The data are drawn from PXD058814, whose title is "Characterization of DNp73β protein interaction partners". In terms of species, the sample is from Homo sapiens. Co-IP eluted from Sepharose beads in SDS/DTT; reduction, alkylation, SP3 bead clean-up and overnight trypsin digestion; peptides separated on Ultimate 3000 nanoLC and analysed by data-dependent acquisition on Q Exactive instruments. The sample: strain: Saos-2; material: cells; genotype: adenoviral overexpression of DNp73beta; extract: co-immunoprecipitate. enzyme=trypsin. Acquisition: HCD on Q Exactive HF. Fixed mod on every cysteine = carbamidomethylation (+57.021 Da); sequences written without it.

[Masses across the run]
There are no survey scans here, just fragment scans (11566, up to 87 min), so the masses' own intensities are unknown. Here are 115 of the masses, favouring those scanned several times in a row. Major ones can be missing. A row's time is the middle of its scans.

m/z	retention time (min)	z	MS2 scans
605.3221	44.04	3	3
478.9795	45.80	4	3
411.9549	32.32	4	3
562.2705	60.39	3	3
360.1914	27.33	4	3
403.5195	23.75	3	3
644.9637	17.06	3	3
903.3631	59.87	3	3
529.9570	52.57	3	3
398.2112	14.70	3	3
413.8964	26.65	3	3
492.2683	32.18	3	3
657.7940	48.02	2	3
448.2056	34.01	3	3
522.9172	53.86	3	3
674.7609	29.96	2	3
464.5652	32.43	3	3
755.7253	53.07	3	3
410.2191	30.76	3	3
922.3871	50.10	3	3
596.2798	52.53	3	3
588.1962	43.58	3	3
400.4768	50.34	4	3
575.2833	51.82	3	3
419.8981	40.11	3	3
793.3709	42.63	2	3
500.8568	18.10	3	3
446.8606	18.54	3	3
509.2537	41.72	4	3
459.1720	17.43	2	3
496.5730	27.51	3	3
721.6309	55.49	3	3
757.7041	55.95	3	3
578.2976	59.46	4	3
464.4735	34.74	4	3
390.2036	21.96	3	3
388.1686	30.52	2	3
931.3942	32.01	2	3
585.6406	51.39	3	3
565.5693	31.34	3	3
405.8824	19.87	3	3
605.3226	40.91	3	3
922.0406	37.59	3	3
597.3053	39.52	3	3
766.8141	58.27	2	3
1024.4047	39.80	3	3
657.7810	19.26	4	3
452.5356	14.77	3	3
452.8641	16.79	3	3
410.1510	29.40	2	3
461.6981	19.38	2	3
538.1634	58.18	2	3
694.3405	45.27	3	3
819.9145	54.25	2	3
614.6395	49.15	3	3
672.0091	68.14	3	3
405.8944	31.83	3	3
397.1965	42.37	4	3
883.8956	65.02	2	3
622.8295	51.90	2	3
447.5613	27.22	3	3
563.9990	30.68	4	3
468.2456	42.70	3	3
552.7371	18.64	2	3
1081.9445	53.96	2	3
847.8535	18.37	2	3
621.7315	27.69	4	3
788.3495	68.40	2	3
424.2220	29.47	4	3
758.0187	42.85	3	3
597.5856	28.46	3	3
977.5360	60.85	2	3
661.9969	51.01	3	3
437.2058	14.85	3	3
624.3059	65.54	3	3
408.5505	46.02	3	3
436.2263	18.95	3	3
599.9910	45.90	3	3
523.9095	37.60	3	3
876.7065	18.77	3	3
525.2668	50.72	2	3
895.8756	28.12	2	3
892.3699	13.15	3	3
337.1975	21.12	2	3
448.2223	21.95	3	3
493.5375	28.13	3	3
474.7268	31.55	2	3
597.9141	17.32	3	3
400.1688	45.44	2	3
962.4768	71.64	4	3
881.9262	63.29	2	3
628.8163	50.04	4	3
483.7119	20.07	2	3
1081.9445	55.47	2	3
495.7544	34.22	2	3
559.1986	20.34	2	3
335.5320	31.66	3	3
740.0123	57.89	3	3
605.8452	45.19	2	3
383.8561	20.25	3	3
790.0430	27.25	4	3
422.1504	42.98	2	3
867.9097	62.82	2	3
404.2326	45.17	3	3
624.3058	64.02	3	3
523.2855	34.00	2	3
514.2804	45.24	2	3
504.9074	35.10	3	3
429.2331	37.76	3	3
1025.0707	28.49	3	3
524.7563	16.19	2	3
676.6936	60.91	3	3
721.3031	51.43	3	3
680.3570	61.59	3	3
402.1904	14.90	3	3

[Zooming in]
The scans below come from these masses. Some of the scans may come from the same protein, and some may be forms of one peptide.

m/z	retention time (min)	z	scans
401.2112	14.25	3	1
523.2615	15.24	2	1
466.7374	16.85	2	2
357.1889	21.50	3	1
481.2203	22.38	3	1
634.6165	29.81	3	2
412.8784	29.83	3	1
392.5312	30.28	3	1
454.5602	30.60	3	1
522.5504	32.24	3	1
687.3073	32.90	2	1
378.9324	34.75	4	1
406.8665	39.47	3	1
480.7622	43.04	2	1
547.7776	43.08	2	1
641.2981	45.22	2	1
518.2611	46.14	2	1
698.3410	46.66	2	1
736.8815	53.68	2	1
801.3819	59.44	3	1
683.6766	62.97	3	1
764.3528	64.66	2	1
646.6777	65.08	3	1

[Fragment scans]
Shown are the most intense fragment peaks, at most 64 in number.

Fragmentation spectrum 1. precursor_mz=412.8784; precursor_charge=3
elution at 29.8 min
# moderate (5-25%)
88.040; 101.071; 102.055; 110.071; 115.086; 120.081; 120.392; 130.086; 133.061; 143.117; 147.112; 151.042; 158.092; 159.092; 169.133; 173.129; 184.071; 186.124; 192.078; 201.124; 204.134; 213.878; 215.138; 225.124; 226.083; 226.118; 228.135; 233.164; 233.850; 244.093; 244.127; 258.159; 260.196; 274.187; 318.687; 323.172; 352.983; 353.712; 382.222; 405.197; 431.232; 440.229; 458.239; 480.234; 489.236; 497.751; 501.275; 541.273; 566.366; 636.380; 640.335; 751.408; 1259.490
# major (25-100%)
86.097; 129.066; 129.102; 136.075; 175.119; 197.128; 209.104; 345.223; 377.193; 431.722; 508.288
Proposed sequence: EIDQDKYAVR
Match confidence: confident
Protein: Filamin-A (FLNA, P21333)
Peaks accounted for:
  86.097 immonium L/I
  136.075 immonium Y
  508.288 y4
  175.119 y1
  345.223 y3
  431.722 y7-NH3^2
  751.408 y6
  102.055 a1
  274.187 y2
  497.751 y8^2
  431.232 y7-H2O^2
  215.138 a2
  88.040 immonium D
  225.124 b2-H2O
  636.380 y5
  101.071 immonium Q
  158.092 y1-NH3
  489.236 y8-NH3^2

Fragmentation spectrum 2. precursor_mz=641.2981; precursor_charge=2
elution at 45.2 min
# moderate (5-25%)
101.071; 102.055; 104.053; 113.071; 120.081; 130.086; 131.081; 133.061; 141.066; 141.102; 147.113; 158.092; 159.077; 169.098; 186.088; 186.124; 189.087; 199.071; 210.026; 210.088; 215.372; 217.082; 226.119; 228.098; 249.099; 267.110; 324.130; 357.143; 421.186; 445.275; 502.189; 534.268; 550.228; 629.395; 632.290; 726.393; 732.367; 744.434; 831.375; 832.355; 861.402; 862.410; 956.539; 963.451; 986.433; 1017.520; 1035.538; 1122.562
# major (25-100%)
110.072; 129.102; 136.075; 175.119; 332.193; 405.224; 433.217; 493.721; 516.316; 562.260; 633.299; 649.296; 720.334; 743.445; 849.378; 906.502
Proposed sequence: (pyro)-QALHEAVEMDR
Match confidence: confident
Protein: Alkaline phosphatase, tissue-nonspecific isozyme (ALPL, P05186)
Peaks accounted for:
  110.072 immonium H
  849.378 y7
  720.334 y6
  405.224 a4
  175.119 y1
  433.217 b4
  562.260 b5
  493.721 y8^2
  633.299 b6
  649.296 y5
  550.228 y4
  267.110 internal HE
  986.433 y8
  534.268 a5
  101.071 immonium Q
  421.186 y3
  632.290 p-H2O^2
  102.055 immonium E
  732.367 b7
  861.402 b8
  104.053 immonium M
  158.092 y1-NH3
  832.355 y7-NH3
  249.099 internal HE-H2O
Probably mixed in: GTSEYNLALGQK, charge 2, m/z 640.83; its peaks: y1 147.113, b2 159.077, y3 332.193, y4 445.275, y5 516.316, y6 629.395, y7 743.445, y8 906.502

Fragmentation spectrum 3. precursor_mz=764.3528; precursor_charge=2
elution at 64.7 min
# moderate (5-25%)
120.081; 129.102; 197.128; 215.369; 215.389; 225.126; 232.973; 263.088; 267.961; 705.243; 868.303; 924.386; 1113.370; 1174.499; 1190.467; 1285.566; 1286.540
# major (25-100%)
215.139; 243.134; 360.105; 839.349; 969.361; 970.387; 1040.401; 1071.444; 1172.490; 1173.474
Proposed sequence: ELLTTMGDRFTDE
Match confidence: confident
Protein: Myosin regulatory light chain 12A (MYL12A, P19105) (or a close relative)
Peaks accounted for:
  215.139 a2
  1172.490 y10
  243.134 b2
  1071.444 y9
  839.349 y7
  970.387 y8
  1285.566 y11
  225.126 b2-H2O
  120.081 immonium F
  263.088 y2

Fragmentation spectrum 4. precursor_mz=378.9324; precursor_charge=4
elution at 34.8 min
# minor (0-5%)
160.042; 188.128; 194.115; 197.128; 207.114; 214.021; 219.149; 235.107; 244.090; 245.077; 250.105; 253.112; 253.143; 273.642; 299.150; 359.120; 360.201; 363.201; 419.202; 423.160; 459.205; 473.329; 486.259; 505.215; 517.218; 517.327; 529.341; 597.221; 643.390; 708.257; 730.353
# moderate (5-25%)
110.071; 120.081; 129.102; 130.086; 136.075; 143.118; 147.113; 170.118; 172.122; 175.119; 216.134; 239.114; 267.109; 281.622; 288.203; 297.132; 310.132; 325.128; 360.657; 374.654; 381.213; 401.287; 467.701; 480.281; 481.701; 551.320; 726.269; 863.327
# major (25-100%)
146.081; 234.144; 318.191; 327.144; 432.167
Proposed sequence: HETHGGEDVAVFSK
Match confidence: confident
Protein: Alkaline phosphatase, tissue-nonspecific isozyme (ALPL, P05186)
Peaks accounted for:
  432.167 b8^2
  234.144 y2
  129.102 y1-H2O
  381.213 y3
  110.071 immonium H
  120.081 immonium F
  147.113 y1
  374.654 b7^2
  480.281 y4
  863.327 b8
  130.086 y1-NH3
  551.320 y5
  481.701 b9^2
  267.109 b2
  239.114 a2
  216.134 y2-H2O
  281.622 b5^2
  310.132 b6^2
  244.090 internal GGE
  253.112 b4^2
  423.160 b8-H2O^2
  359.120 internal GGED
  505.215 b4
  207.114 internal FS-CO
  250.105 b7^3
  245.077 internal ED
  517.218 b10^2
  363.201 y3-H2O
  235.107 internal FS

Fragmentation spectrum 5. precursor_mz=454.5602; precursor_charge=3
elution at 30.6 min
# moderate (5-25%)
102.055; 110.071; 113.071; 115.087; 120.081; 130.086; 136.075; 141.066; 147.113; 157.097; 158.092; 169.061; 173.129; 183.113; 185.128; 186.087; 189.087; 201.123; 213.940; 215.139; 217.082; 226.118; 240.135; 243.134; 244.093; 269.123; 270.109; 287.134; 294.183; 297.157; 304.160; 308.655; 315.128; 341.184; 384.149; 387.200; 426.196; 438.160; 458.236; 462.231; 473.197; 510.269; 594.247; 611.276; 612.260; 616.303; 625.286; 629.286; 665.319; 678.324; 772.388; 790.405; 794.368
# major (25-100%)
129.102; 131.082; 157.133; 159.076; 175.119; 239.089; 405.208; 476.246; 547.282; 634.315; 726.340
Proposed sequence: ANEGTVGVSAATER
Match confidence: confident
Protein: Alkaline phosphatase, tissue-nonspecific isozyme (ALPL, P05186)
Peaks accounted for:
  634.315 y6
  476.246 y4
  129.102 internal VG-CO
  547.282 y5
  175.119 y1
  405.208 y3
  131.082 internal GT-CO
  159.076 internal GT
  790.405 y8
  616.303 y6-H2O
  612.260 b7-NH3
  186.087 b2
  458.236 y4-H2O
  102.055 immonium E
  169.061 b2-NH3
  141.066 internal GT-H2O
  201.123 internal TV
  244.093 internal NE
  611.276 b7-H2O
  158.092 a2
  304.160 y2
  387.200 y3-H2O
  183.113 internal TV-H2O
  629.286 b7
  772.388 y8-H2O
  287.134 a3
  315.128 b3
  173.129 internal TV-CO
  473.197 b5
  308.655 y6-H2O^2
  157.097 internal VG

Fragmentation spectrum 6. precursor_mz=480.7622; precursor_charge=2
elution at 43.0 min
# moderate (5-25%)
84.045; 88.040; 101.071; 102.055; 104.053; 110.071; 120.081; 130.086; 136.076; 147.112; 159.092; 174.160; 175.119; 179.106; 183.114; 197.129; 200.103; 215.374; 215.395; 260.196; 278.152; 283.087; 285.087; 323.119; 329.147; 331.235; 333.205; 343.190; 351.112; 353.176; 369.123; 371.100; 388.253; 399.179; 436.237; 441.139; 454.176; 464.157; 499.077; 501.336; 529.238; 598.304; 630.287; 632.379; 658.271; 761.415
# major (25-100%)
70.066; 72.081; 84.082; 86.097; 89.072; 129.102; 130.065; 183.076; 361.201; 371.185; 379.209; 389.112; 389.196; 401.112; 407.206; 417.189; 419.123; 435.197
Proposed sequence: AQEMIGALK
Match confidence: confident
Protein: Cytospin-A (SPECC1L, Q69YQ0)
Peaks accounted for:
  86.097 immonium L/I
  129.102 y1-H2O
  183.076 b2-NH3
  84.082 immonium K-NH3
  200.103 b2
  102.055 immonium E
  84.045 immonium E-H2O
  761.415 y7
  147.112 y1
  388.253 y4
  130.086 y1-NH3
  632.379 y6
  501.336 y5
  260.196 y2
  436.237 y8-H2O^2
  104.053 immonium M
  630.287 b6
  101.071 immonium Q
  329.147 b3
  331.235 y3

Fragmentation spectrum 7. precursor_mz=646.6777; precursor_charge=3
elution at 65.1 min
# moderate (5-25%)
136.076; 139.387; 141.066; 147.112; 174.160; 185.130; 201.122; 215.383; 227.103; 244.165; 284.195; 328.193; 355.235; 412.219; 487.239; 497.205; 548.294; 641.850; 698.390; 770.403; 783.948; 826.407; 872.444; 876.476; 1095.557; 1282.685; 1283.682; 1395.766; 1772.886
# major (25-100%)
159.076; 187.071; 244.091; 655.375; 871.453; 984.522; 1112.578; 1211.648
Proposed sequence: DAGEGLLAVQITDPEGKPK
Match confidence: confident
Protein: Filamin-A (FLNA, P21333)
Peaks accounted for:
  159.076 a2
  187.071 b2
  655.375 y6
  871.453 y8
  244.091 b3
  1211.648 y11
  984.522 y9
  1112.578 y10
  412.219 internal PEGK
  244.165 y2
  1283.682 y12+i
  770.403 y7
  1095.557 y10-NH3
  876.476 y17^2
  1282.685 y12
  284.195 internal GLL
  548.294 y10-NH3^2
  698.390 y13^2
  355.235 y3-NH3
  641.850 y12^2
  227.103 internal PE
  1395.766 y13
  328.193 y6^2
  147.112 y1

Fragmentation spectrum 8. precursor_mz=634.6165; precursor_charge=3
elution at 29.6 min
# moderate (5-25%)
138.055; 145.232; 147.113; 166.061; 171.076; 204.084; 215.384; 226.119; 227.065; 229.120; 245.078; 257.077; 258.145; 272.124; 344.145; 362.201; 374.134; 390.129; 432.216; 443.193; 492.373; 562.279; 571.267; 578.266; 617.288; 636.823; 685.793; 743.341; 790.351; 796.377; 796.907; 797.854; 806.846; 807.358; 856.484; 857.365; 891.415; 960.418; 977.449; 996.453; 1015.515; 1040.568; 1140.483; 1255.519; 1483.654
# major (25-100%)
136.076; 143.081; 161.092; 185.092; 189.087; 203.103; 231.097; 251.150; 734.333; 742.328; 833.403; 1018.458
Proposed sequence: STTELDDYSTNKN(deam)GNNK
Match confidence: leaning
Other contenders: STTELDDYSTN(deam)KNGNNK, doubtful
The doubt is over which residue is modified.
Protein: LIM domain only protein 7 (LMO7, Q8WWI1)
Fragments explained for the leading candidate:
  136.076 immonium Y
  742.328 y13^2
  189.087 b2
  161.092 a2
  977.449 y9
  857.365 y15^2
  806.846 y14^2
  272.124 b3-H2O
  685.793 y12^2
  432.216 y4
  147.113 y1
  344.145 internal LDD
  171.076 b2-H2O
  960.418 y9-NH3
  1483.654 y13
  797.854 y14-H2O^2

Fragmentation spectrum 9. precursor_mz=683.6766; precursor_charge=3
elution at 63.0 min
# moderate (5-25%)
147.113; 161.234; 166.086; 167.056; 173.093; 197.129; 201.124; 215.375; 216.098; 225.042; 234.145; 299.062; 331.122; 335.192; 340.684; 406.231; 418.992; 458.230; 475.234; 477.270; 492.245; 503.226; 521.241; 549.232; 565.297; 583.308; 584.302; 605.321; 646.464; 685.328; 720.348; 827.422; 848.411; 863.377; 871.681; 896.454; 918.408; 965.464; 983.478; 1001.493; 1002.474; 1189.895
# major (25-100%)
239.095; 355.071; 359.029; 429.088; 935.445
Proposed sequence: LPSPTSPFSSLSQDQAATSK
Match confidence: confident
Protein: LIM domain only protein 7 (LMO7, Q8WWI1)
Peaks accounted for:
  935.445 y9
  720.348 y7
  983.478 b10-H2O
  848.411 y8
  565.297 b6-H2O
  335.192 y3
  583.308 b6
  477.270 y5
  1001.493 b10
  896.454 b9-H2O
  827.422 b8
  331.122 internal SQD
  147.113 y1
  918.408 y9-NH3
  406.231 y4
  605.321 y6
  685.328 y13^2
  234.145 y2

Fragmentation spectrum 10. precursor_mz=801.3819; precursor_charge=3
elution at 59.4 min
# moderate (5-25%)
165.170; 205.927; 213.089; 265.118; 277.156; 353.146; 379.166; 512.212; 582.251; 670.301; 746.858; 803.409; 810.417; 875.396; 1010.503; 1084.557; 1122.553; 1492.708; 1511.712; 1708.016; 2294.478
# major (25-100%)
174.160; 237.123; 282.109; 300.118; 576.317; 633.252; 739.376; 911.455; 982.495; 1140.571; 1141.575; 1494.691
Proposed sequence: TYNTNAQVPDSAGTATAYLCGVK
Match confidence: fairly confident
Protein: Alkaline phosphatase, tissue-nonspecific isozyme (ALPL, P05186)
Peaks accounted for:
  911.455 y8
  982.495 y9
  739.376 y6
  1141.575 y11+i
  237.123 a2
  1140.571 y11
  282.109 internal PDS-H2O
  576.317 y5
  300.118 internal PDS
  746.858 y15-H2O^2
  1122.553 y11-H2O
  1492.708 y15-H2O
  875.396 b8-NH3
  810.417 y7
  277.156 internal YL
  379.166 b3
  265.118 b2
  213.089 internal PD

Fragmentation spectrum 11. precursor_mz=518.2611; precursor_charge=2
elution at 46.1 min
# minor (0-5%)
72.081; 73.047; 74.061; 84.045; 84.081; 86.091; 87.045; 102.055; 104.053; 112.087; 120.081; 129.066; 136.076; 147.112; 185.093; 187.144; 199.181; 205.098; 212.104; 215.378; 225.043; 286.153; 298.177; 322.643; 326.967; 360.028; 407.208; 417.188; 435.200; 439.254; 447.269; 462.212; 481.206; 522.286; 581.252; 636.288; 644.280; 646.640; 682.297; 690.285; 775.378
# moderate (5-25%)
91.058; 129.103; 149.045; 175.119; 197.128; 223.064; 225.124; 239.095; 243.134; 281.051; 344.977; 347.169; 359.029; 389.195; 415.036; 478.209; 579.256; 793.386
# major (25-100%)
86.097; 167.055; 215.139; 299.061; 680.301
Compared with scan 3, the neutral mass is about 492.18 Da lighter. Recurring here: that scan's b2. Moved by the same mass: that scan's y7 to 347.169 (y3 here), y8 to 478.209 (y4 here), y9 to 579.256 (y5 here), y10 to 680.301 (y6 here), y11 to 793.386 (y7 here).
Proposed sequence: ELLTTMGDR
Match confidence: confident
Protein: Myosin regulatory light chain 12A (MYL12A, P19105) (or a close relative)
Peaks accounted for:
  86.097 immonium L/I
  215.139 a2
  680.301 y6
  579.256 y5
  793.386 y7
  243.134 b2
  175.119 y1
  347.169 y3
  478.209 y4
  225.124 b2-H2O
  439.254 b4-H2O
  775.378 y7-H2O
  84.045 immonium E-H2O
  74.061 immonium T
  112.087 immonium R-NH3
  102.055 a1
  104.053 immonium M

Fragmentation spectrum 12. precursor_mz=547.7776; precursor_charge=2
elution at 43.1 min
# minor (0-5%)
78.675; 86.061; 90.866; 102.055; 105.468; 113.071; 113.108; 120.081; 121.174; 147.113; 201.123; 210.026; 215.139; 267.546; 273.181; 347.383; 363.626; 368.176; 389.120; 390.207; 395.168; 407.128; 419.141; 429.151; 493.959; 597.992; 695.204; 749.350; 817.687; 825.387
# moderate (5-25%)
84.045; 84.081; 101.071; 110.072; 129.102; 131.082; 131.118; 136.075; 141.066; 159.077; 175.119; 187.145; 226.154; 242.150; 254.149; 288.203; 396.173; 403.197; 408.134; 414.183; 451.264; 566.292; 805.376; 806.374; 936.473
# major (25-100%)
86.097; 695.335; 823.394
Proposed sequence: GTIQEDYLR
Match confidence: confident
Protein: Myosin regulatory light chain 12A (MYL12A, P19105) (or a close relative)
Peaks accounted for:
  86.097 immonium L/I
  823.394 y6
  695.335 y5
  806.374 y6-NH3
  451.264 y3
  175.119 y1
  566.292 y4
  254.149 b3-H2O
  136.075 immonium Y
  159.077 b2
  403.197 y6-H2O^2
  936.473 y7
  101.071 immonium Q
  187.145 internal TI-CO
  131.082 a2
  242.150 internal IQ
  84.045 immonium E-H2O
  805.376 y6-H2O
  141.066 b2-H2O
  288.203 y2
  215.139 internal TI
  102.055 immonium E

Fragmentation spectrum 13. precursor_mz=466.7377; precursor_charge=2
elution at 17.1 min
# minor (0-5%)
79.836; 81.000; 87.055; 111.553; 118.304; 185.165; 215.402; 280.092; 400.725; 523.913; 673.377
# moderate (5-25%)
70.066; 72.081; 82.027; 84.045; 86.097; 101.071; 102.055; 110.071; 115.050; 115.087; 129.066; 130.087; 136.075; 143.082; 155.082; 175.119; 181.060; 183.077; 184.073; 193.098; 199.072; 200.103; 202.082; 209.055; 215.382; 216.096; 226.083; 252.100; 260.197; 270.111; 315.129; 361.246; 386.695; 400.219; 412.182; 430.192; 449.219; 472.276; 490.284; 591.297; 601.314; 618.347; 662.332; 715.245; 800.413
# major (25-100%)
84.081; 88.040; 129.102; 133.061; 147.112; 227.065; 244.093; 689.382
Proposed sequence: DQAQETLK
Match confidence: confident
Protein: Alkaline phosphatase, tissue-nonspecific isozyme (ALPL, P05186)
Peaks accounted for:
  689.382 y6
  88.040 a1
  244.093 b2
  147.112 y1
  129.102 y1-H2O
  84.081 immonium K-NH3
  227.065 b2-NH3
  86.097 immonium L/I
  130.087 y1-NH3
  84.045 immonium E-H2O
  361.246 y3
  618.347 y5
  260.197 y2
  101.071 immonium Q
  490.284 y4
  601.314 y5-NH3
  200.103 internal QA
  226.083 b2-H2O
  800.413 y7-NH3
  400.219 y7-H2O^2
  102.055 immonium E
  430.192 internal AQET
  216.096 a2
  472.276 y4-H2O
  315.129 b3

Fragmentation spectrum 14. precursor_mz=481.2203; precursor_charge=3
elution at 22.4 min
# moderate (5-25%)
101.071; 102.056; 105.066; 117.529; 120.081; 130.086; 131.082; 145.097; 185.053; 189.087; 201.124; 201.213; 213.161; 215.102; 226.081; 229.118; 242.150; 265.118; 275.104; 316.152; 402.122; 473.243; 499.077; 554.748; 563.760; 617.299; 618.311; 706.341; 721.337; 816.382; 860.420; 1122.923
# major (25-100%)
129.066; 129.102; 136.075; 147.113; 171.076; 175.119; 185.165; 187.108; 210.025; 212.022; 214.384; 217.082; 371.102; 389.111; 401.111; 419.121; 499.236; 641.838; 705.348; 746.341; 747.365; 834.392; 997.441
Proposed sequence: TDVEYESDEKAR
Match confidence: confident
Protein: Alkaline phosphatase, tissue-nonspecific isozyme (ALPL, P05186)
Peaks accounted for:
  175.119 y1
  217.082 b2
  834.392 y7
  705.348 y6
  997.441 y8
  136.075 immonium Y
  499.236 y8^2
  189.087 a2
  102.056 immonium E
  618.311 y5
  554.748 y9-H2O^2
  563.760 y9^2
  816.382 y7-H2O
  316.152 b3

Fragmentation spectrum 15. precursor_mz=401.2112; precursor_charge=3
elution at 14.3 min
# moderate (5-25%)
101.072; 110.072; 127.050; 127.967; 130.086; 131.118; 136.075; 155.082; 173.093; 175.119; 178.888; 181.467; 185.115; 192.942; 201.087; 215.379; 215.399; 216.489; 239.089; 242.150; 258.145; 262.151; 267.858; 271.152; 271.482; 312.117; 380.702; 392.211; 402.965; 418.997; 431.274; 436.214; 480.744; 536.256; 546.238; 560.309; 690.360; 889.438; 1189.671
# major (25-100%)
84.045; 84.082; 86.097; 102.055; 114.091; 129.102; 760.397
Proposed sequence: LQAEAEEQKR
Match confidence: confident
Protein: LIM domain only protein 7 (LMO7, Q8WWI1)
Peaks accounted for:
  86.097 immonium L/I
  84.082 immonium K-NH3
  84.045 immonium E-H2O
  760.397 y6
  102.055 immonium E
  175.119 y1
  536.256 y9-NH3^2
  436.214 y7-H2O^2
  380.702 y6^2
  101.072 immonium Q
  889.438 y7
  431.274 y3
  480.744 y8^2
  242.150 b2

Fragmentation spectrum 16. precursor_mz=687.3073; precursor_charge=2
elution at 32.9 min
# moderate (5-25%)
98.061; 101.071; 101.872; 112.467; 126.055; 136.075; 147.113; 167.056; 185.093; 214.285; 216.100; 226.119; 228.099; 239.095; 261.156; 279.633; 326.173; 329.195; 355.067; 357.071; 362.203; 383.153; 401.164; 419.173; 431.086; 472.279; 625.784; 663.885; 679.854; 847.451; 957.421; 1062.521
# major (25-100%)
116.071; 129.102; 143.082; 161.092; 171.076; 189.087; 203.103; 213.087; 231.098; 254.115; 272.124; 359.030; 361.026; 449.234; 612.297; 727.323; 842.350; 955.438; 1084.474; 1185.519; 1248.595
Proposed sequence: STTELDDYSTNK
Match confidence: confident
Protein: LIM domain only protein 7 (LMO7, Q8WWI1)
Peaks accounted for:
  842.350 y7
  955.438 y8
  231.098 internal TE
  129.102 y1-H2O
  272.124 b3-H2O
  161.092 a2
  203.103 internal TT
  612.297 y5
  189.087 b2
  1084.474 y9
  1185.519 y10
  727.323 y6
  449.234 y4
  213.087 internal TE-H2O
  171.076 b2-H2O
  401.164 b4-H2O
  261.156 y2
  136.075 immonium Y
  147.113 y1
  185.093 internal TT-H2O
  362.203 y3
  419.173 b4

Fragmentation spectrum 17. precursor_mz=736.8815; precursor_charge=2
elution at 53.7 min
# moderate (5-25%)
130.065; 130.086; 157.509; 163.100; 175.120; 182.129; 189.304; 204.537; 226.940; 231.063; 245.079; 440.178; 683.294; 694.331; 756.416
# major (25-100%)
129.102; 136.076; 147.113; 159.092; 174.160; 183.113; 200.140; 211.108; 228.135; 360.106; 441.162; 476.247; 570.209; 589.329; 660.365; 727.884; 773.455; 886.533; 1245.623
Proposed sequence: QVDDEIIAINNTK
Match confidence: confident
Protein: LIM domain only protein 7 (LMO7, Q8WWI1)
Peaks accounted for:
  200.140 a2
  660.365 y6
  773.455 y7
  129.102 y1-H2O
  476.247 y4
  1245.623 y11
  441.162 b4-NH3
  589.329 y5
  360.106 internal DDE
  886.533 y8
  147.113 y1
  570.209 b5-NH3
  228.135 b2
  211.108 b2-NH3
  727.884 p-H2O^2
  756.416 y7-NH3
  440.178 b4-H2O
  245.079 internal DE
  231.063 internal DD
  683.294 b6-NH3
  130.086 y1-NH3

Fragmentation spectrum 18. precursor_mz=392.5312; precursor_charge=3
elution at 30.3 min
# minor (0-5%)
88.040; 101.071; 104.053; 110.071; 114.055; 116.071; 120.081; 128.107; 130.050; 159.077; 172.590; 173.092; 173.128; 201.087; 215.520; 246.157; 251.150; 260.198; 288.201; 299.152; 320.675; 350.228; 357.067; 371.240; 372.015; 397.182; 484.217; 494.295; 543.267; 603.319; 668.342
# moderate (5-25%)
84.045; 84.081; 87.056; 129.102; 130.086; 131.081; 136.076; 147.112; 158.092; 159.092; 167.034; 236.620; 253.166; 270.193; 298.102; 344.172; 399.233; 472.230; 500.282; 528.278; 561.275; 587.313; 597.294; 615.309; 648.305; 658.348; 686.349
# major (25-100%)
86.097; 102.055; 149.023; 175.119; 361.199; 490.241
Proposed sequence: LREESAEWR
Match confidence: confident
Protein: Cytospin-A (SPECC1L, Q69YQ0)
Peaks accounted for:
  361.199 y2
  86.097 immonium L/I
  490.241 y3
  175.119 y1
  102.055 immonium E
  84.045 immonium E-H2O
  615.309 b5
  597.294 b5-H2O
  561.275 y4
  528.278 b4
  472.230 y3-H2O
  253.166 b2-NH3
  158.092 y1-NH3
  658.348 a6
  159.092 immonium W
  587.313 a5
  270.193 b2
  131.081 internal SA-CO
  500.282 a4
  399.233 b3
  344.172 y2-NH3
  686.349 b6
  236.620 y3-H2O^2
  648.305 y5
  159.077 internal SA
  173.092 internal AE-CO
  668.342 b6-H2O
  201.087 internal AE
  371.240 a3
  172.590 y2-NH3^2
  543.267 y4-H2O
  299.152 b5-H2O^2

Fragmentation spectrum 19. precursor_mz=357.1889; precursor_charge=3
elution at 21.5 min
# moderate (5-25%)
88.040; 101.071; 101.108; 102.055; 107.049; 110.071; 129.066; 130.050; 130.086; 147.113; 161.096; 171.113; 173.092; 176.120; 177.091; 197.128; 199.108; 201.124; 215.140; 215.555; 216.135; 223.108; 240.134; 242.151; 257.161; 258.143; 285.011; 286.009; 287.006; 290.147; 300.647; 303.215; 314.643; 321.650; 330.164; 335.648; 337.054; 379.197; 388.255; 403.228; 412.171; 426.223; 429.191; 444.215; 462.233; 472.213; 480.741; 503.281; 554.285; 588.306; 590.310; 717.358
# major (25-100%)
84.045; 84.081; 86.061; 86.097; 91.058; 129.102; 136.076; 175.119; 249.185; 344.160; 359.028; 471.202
Proposed sequence: KSYTSDLQK
Match confidence: confident
Protein: LIM domain only protein 7 (LMO7, Q8WWI1)
Peaks accounted for:
  86.097 immonium L/I
  84.081 immonium K-NH3
  129.102 y1-H2O
  136.076 immonium Y
  84.045 immonium Q-NH3
  258.143 y2-NH3
  147.113 y1
  88.040 immonium D
  130.086 y1-NH3
  503.281 y4
  101.071 immonium Q
  462.233 b8^2
  257.161 y2-H2O
  388.255 y3
  379.197 b3
  199.108 b2-NH3
  101.108 a1
  590.310 y5
  216.135 b2

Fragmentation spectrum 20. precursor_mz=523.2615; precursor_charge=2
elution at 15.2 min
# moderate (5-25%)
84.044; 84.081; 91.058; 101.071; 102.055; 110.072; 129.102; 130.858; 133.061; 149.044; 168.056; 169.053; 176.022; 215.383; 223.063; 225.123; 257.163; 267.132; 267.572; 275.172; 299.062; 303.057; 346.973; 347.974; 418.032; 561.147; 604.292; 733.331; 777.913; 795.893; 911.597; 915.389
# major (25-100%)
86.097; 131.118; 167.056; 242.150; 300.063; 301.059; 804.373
Relative to scan 15, this peptide measures about 156.10 Da lighter. Recurring here: scan 15's b2. Moved by the same mass: scan 15's y3 to 275.172 (y2 here), y6 to 604.292 (y5 here), y7 to 733.331 (y6 here).
Proposed sequence: LQAEAEEQK
Match confidence: confident
Protein: LIM domain only protein 7 (LMO7, Q8WWI1)
Peaks accounted for:
  86.097 immonium L/I
  804.373 y7
  242.150 b2
  225.123 b2-NH3
  129.102 y1-H2O
  275.172 y2
  604.292 y5
  733.331 y6
  267.132 y4^2
  102.055 immonium E
  84.081 immonium K-NH3
  84.044 immonium E-H2O
  257.163 y2-H2O
  101.071 immonium Q

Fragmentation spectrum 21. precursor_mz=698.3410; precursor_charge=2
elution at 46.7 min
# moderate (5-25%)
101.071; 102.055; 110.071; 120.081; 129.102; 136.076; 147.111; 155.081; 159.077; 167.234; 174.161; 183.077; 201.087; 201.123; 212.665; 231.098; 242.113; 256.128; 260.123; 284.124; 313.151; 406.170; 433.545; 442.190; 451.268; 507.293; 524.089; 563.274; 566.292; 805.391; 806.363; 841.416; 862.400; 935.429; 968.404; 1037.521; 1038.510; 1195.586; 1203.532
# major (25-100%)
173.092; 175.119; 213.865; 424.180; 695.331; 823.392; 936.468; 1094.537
Compared with scan 12, the neutral mass is about 301.13 Da heavier. Shared peaks include scan 12's y1, y3, y4, y5, y6 and y7.
Proposed sequence: EATGTIQEDYLR
Match confidence: confident
Protein: Myosin regulatory light chain 12A (MYL12A, P19105) (or a close relative)
Peaks accounted for:
  823.392 y6
  936.468 y7
  695.331 y5
  1094.537 y9
  173.092 a2
  175.119 y1
  442.190 b5-H2O
  566.292 y4
  806.363 y6-NH3
  102.055 a1
  201.087 b2
  451.268 y3
  1195.586 y10
  805.391 y6-H2O
  1037.521 y8
  159.077 internal TG
  284.124 b3-H2O
  260.123 internal TGT
  136.076 immonium Y
  183.077 b2-H2O
  101.071 immonium Q
  242.113 internal TGT-H2O
  1203.532 b11-H2O

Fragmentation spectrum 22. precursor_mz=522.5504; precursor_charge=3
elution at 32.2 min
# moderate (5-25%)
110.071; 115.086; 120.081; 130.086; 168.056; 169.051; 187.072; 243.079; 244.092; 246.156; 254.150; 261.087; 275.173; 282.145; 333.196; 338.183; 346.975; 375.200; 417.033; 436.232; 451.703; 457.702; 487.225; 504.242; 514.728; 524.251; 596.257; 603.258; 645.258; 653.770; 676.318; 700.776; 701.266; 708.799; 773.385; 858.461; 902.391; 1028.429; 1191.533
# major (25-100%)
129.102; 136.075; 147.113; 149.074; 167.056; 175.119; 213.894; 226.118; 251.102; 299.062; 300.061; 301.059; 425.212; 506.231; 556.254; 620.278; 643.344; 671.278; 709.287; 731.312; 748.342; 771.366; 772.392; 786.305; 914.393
Proposed sequence: MQDYNKDDMSYR
Match confidence: confident
Protein: LIM domain only protein 7 (LMO7, Q8WWI1)
Peaks accounted for:
  786.305 y6
  136.075 immonium Y
  175.119 y1
  671.278 y5
  556.254 y4
  709.287 y11-NH3^2
  425.212 y3
  914.393 y7
  653.770 y10^2
  596.257 y9^2
  338.183 y2
  1028.429 y8
  243.079 b2-NH3
  514.728 y8^2
  457.702 y7^2
  645.258 y10-NH3^2
  708.799 y11-H2O^2

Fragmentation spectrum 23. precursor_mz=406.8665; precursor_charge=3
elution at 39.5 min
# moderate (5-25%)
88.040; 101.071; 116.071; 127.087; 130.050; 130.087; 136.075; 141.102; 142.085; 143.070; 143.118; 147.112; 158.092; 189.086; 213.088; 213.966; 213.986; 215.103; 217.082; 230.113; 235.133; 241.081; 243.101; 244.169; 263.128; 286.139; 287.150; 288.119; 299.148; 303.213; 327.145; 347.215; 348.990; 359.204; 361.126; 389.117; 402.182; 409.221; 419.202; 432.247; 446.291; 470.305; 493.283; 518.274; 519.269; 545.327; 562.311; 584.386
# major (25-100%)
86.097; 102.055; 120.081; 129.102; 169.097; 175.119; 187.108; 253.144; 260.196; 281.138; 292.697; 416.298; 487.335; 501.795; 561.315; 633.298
Proposed sequence: SEAQEEIGDLK
Match confidence: confident
Protein: Cytospin-A (SPECC1L, Q69YQ0)
Peaks accounted for:
  86.097 immonium L/I
  129.102 y1-H2O
  102.055 immonium E
  260.196 y2
  217.082 b2
  432.247 y4
  147.112 y1
  545.327 y5
  189.086 a2
  88.040 immonium D
  130.087 y1-NH3
  101.071 immonium Q
  288.119 b3
Probably mixed in: DVFRDPALKR, charge 3, m/z 406.23; its peaks: y1 175.119, b2 215.103, y2 303.213, y3 416.298, y4 487.335, b4 518.274, y5 584.386, b5 633.298

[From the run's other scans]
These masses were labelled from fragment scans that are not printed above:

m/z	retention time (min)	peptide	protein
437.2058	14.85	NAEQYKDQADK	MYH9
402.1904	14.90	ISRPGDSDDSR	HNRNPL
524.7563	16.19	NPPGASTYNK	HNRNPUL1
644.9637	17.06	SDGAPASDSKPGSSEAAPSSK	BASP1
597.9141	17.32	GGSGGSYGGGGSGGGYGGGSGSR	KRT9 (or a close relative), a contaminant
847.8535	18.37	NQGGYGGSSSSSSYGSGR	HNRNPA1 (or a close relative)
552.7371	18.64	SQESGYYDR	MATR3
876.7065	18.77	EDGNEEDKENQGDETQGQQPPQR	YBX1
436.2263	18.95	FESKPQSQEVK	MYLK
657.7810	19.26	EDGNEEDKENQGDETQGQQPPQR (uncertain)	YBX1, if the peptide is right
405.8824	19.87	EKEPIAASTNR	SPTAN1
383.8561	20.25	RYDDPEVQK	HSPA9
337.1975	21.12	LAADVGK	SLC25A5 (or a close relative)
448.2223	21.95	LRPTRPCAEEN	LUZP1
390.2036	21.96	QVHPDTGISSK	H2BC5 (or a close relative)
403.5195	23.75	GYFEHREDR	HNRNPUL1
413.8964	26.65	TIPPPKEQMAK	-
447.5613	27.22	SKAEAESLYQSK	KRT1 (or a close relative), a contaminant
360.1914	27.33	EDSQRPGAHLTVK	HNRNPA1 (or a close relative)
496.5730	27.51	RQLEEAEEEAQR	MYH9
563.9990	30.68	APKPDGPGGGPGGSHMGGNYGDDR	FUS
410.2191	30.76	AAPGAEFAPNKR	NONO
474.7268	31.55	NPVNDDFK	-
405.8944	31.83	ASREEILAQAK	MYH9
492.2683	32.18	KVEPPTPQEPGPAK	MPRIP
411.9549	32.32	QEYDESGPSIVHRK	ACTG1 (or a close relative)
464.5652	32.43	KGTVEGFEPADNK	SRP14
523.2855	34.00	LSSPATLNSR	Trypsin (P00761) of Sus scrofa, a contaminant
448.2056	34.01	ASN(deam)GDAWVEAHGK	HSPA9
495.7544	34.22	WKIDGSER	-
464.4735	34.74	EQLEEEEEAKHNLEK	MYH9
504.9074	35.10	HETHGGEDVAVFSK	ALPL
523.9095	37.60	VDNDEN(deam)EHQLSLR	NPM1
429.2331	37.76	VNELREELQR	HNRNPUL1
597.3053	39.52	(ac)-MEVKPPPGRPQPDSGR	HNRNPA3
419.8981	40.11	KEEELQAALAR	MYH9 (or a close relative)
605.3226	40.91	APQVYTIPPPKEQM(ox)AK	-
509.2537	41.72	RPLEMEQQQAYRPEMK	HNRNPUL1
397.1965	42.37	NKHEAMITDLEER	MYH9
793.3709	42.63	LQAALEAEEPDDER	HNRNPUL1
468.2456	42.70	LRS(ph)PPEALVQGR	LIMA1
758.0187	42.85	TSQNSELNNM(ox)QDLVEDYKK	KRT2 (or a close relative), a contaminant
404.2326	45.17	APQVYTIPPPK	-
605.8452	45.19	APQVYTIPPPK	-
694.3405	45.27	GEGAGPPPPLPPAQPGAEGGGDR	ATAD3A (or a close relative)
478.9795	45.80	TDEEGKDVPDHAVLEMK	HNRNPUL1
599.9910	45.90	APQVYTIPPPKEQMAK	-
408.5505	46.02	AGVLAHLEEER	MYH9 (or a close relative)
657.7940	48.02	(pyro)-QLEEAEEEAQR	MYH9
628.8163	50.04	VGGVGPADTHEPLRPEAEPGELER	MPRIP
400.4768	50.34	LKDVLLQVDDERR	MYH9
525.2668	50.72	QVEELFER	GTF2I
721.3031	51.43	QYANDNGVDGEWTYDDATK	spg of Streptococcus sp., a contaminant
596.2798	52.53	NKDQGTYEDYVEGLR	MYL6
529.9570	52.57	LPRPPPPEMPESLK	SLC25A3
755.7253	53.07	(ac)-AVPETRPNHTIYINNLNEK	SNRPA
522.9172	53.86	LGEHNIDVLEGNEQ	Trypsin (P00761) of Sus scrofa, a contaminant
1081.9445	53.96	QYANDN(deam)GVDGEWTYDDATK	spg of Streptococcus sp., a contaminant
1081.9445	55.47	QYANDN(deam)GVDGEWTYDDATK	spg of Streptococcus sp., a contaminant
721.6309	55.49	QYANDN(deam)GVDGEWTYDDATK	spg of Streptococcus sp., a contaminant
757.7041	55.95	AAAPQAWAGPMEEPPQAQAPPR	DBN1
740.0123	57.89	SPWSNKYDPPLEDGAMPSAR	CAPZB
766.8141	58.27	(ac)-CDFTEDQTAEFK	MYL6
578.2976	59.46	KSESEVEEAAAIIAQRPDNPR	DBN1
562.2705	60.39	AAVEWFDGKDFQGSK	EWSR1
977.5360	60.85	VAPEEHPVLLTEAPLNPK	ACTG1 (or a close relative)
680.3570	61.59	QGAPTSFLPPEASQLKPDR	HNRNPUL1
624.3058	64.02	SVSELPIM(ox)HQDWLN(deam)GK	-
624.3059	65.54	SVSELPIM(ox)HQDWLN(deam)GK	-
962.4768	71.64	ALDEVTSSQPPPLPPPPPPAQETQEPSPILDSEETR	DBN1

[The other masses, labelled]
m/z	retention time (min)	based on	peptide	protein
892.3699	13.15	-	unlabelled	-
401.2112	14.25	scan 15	LQAEAEEQKR	LMO7
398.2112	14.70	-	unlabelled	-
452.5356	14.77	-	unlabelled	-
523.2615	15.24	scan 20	LQAEAEEQK	LMO7
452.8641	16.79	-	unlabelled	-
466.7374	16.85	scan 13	DQAQETLK	ALPL
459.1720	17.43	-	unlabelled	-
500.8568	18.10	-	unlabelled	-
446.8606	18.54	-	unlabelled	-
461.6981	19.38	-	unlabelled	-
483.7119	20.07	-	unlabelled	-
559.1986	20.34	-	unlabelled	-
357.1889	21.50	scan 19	KSYTSDLQK	LMO7
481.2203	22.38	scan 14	TDVEYESDEKAR	ALPL
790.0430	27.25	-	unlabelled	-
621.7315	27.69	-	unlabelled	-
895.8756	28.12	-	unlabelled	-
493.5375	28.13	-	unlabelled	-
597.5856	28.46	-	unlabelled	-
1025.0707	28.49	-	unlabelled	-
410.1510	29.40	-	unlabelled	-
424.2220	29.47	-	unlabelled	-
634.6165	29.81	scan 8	STTELDDYSTNKN(deam)GNNK (site uncertain)	LMO7
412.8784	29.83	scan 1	EIDQDKYAVR	FLNA
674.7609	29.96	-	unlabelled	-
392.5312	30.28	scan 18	LREESAEWR	SPECC1L
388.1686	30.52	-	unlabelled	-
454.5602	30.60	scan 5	ANEGTVGVSAATER	ALPL
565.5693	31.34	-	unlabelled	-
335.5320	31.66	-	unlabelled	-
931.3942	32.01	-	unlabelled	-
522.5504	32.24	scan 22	MQDYNKDDMSYR	LMO7
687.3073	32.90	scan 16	STTELDDYSTNK	LMO7
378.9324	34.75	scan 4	HETHGGEDVAVFSK	ALPL
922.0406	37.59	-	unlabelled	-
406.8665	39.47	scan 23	SEAQEEIGDLK	SPECC1L
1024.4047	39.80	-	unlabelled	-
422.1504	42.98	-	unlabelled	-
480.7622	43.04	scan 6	AQEMIGALK	SPECC1L
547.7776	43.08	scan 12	GTIQEDYLR	MYL12A (or a close relative)
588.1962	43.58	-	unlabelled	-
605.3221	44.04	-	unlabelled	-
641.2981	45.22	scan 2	(pyro)-QALHEAVEMDR	ALPL
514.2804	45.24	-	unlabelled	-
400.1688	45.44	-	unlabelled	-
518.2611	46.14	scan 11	ELLTTMGDR	MYL12A (or a close relative)
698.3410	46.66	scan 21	EATGTIQEDYLR	MYL12A (or a close relative)
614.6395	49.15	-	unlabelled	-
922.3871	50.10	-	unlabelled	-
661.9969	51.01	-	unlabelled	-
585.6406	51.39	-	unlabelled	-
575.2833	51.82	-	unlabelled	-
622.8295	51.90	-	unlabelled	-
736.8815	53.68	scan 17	QVDDEIIAINNTK	LMO7
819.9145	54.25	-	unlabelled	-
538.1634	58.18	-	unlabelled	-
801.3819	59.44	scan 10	TYNTNAQVPDSAGTATAYLCGVK	ALPL
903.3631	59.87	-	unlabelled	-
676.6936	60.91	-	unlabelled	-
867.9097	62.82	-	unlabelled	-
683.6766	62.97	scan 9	LPSPTSPFSSLSQDQAATSK	LMO7
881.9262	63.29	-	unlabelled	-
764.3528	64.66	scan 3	ELLTTMGDRFTDE	MYL12A (or a close relative)
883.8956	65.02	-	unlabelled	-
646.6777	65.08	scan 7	DAGEGLLAVQITDPEGKPK	FLNA
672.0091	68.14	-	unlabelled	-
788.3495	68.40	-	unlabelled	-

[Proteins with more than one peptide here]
- Scans 1 and 7: 2 peptides of Filamin-A (FLNA, P21333). These scans cover residues 1574-1592 and 2382-2391 of its 2647 residues.
- Scans 2, 4, 5, 10, 13 and 14: 6 peptides of Alkaline phosphatase, tissue-nonspecific isozyme (ALPL, P05186). These scans cover residues 31-38, 100-136, 232-243, 347-357 and 451-464 of its 524 residues.
- Scans 3, 11, 12 and 21: 4 peptides of Myosin regulatory light chain 12A (MYL12A, P19105). These scans cover residues 112-136 of its 171 residues. Each could also come from a close relative.
- Scans 6, 18 and 23: 3 peptides of Cytospin-A (SPECC1L, Q69YQ0). These scans cover residues 530-538, 739-747 and 765-775 of its 1117 residues.
- Scans 8, 9, 15, 16, 17, 19, 20 and 22: 8 peptides of LIM domain only protein 7 (LMO7, Q8WWI1). These scans cover residues 286-297, 750-758, 986-1005, 1083-1095, 1363-1372 and 1423-1439 of its 1683 residues.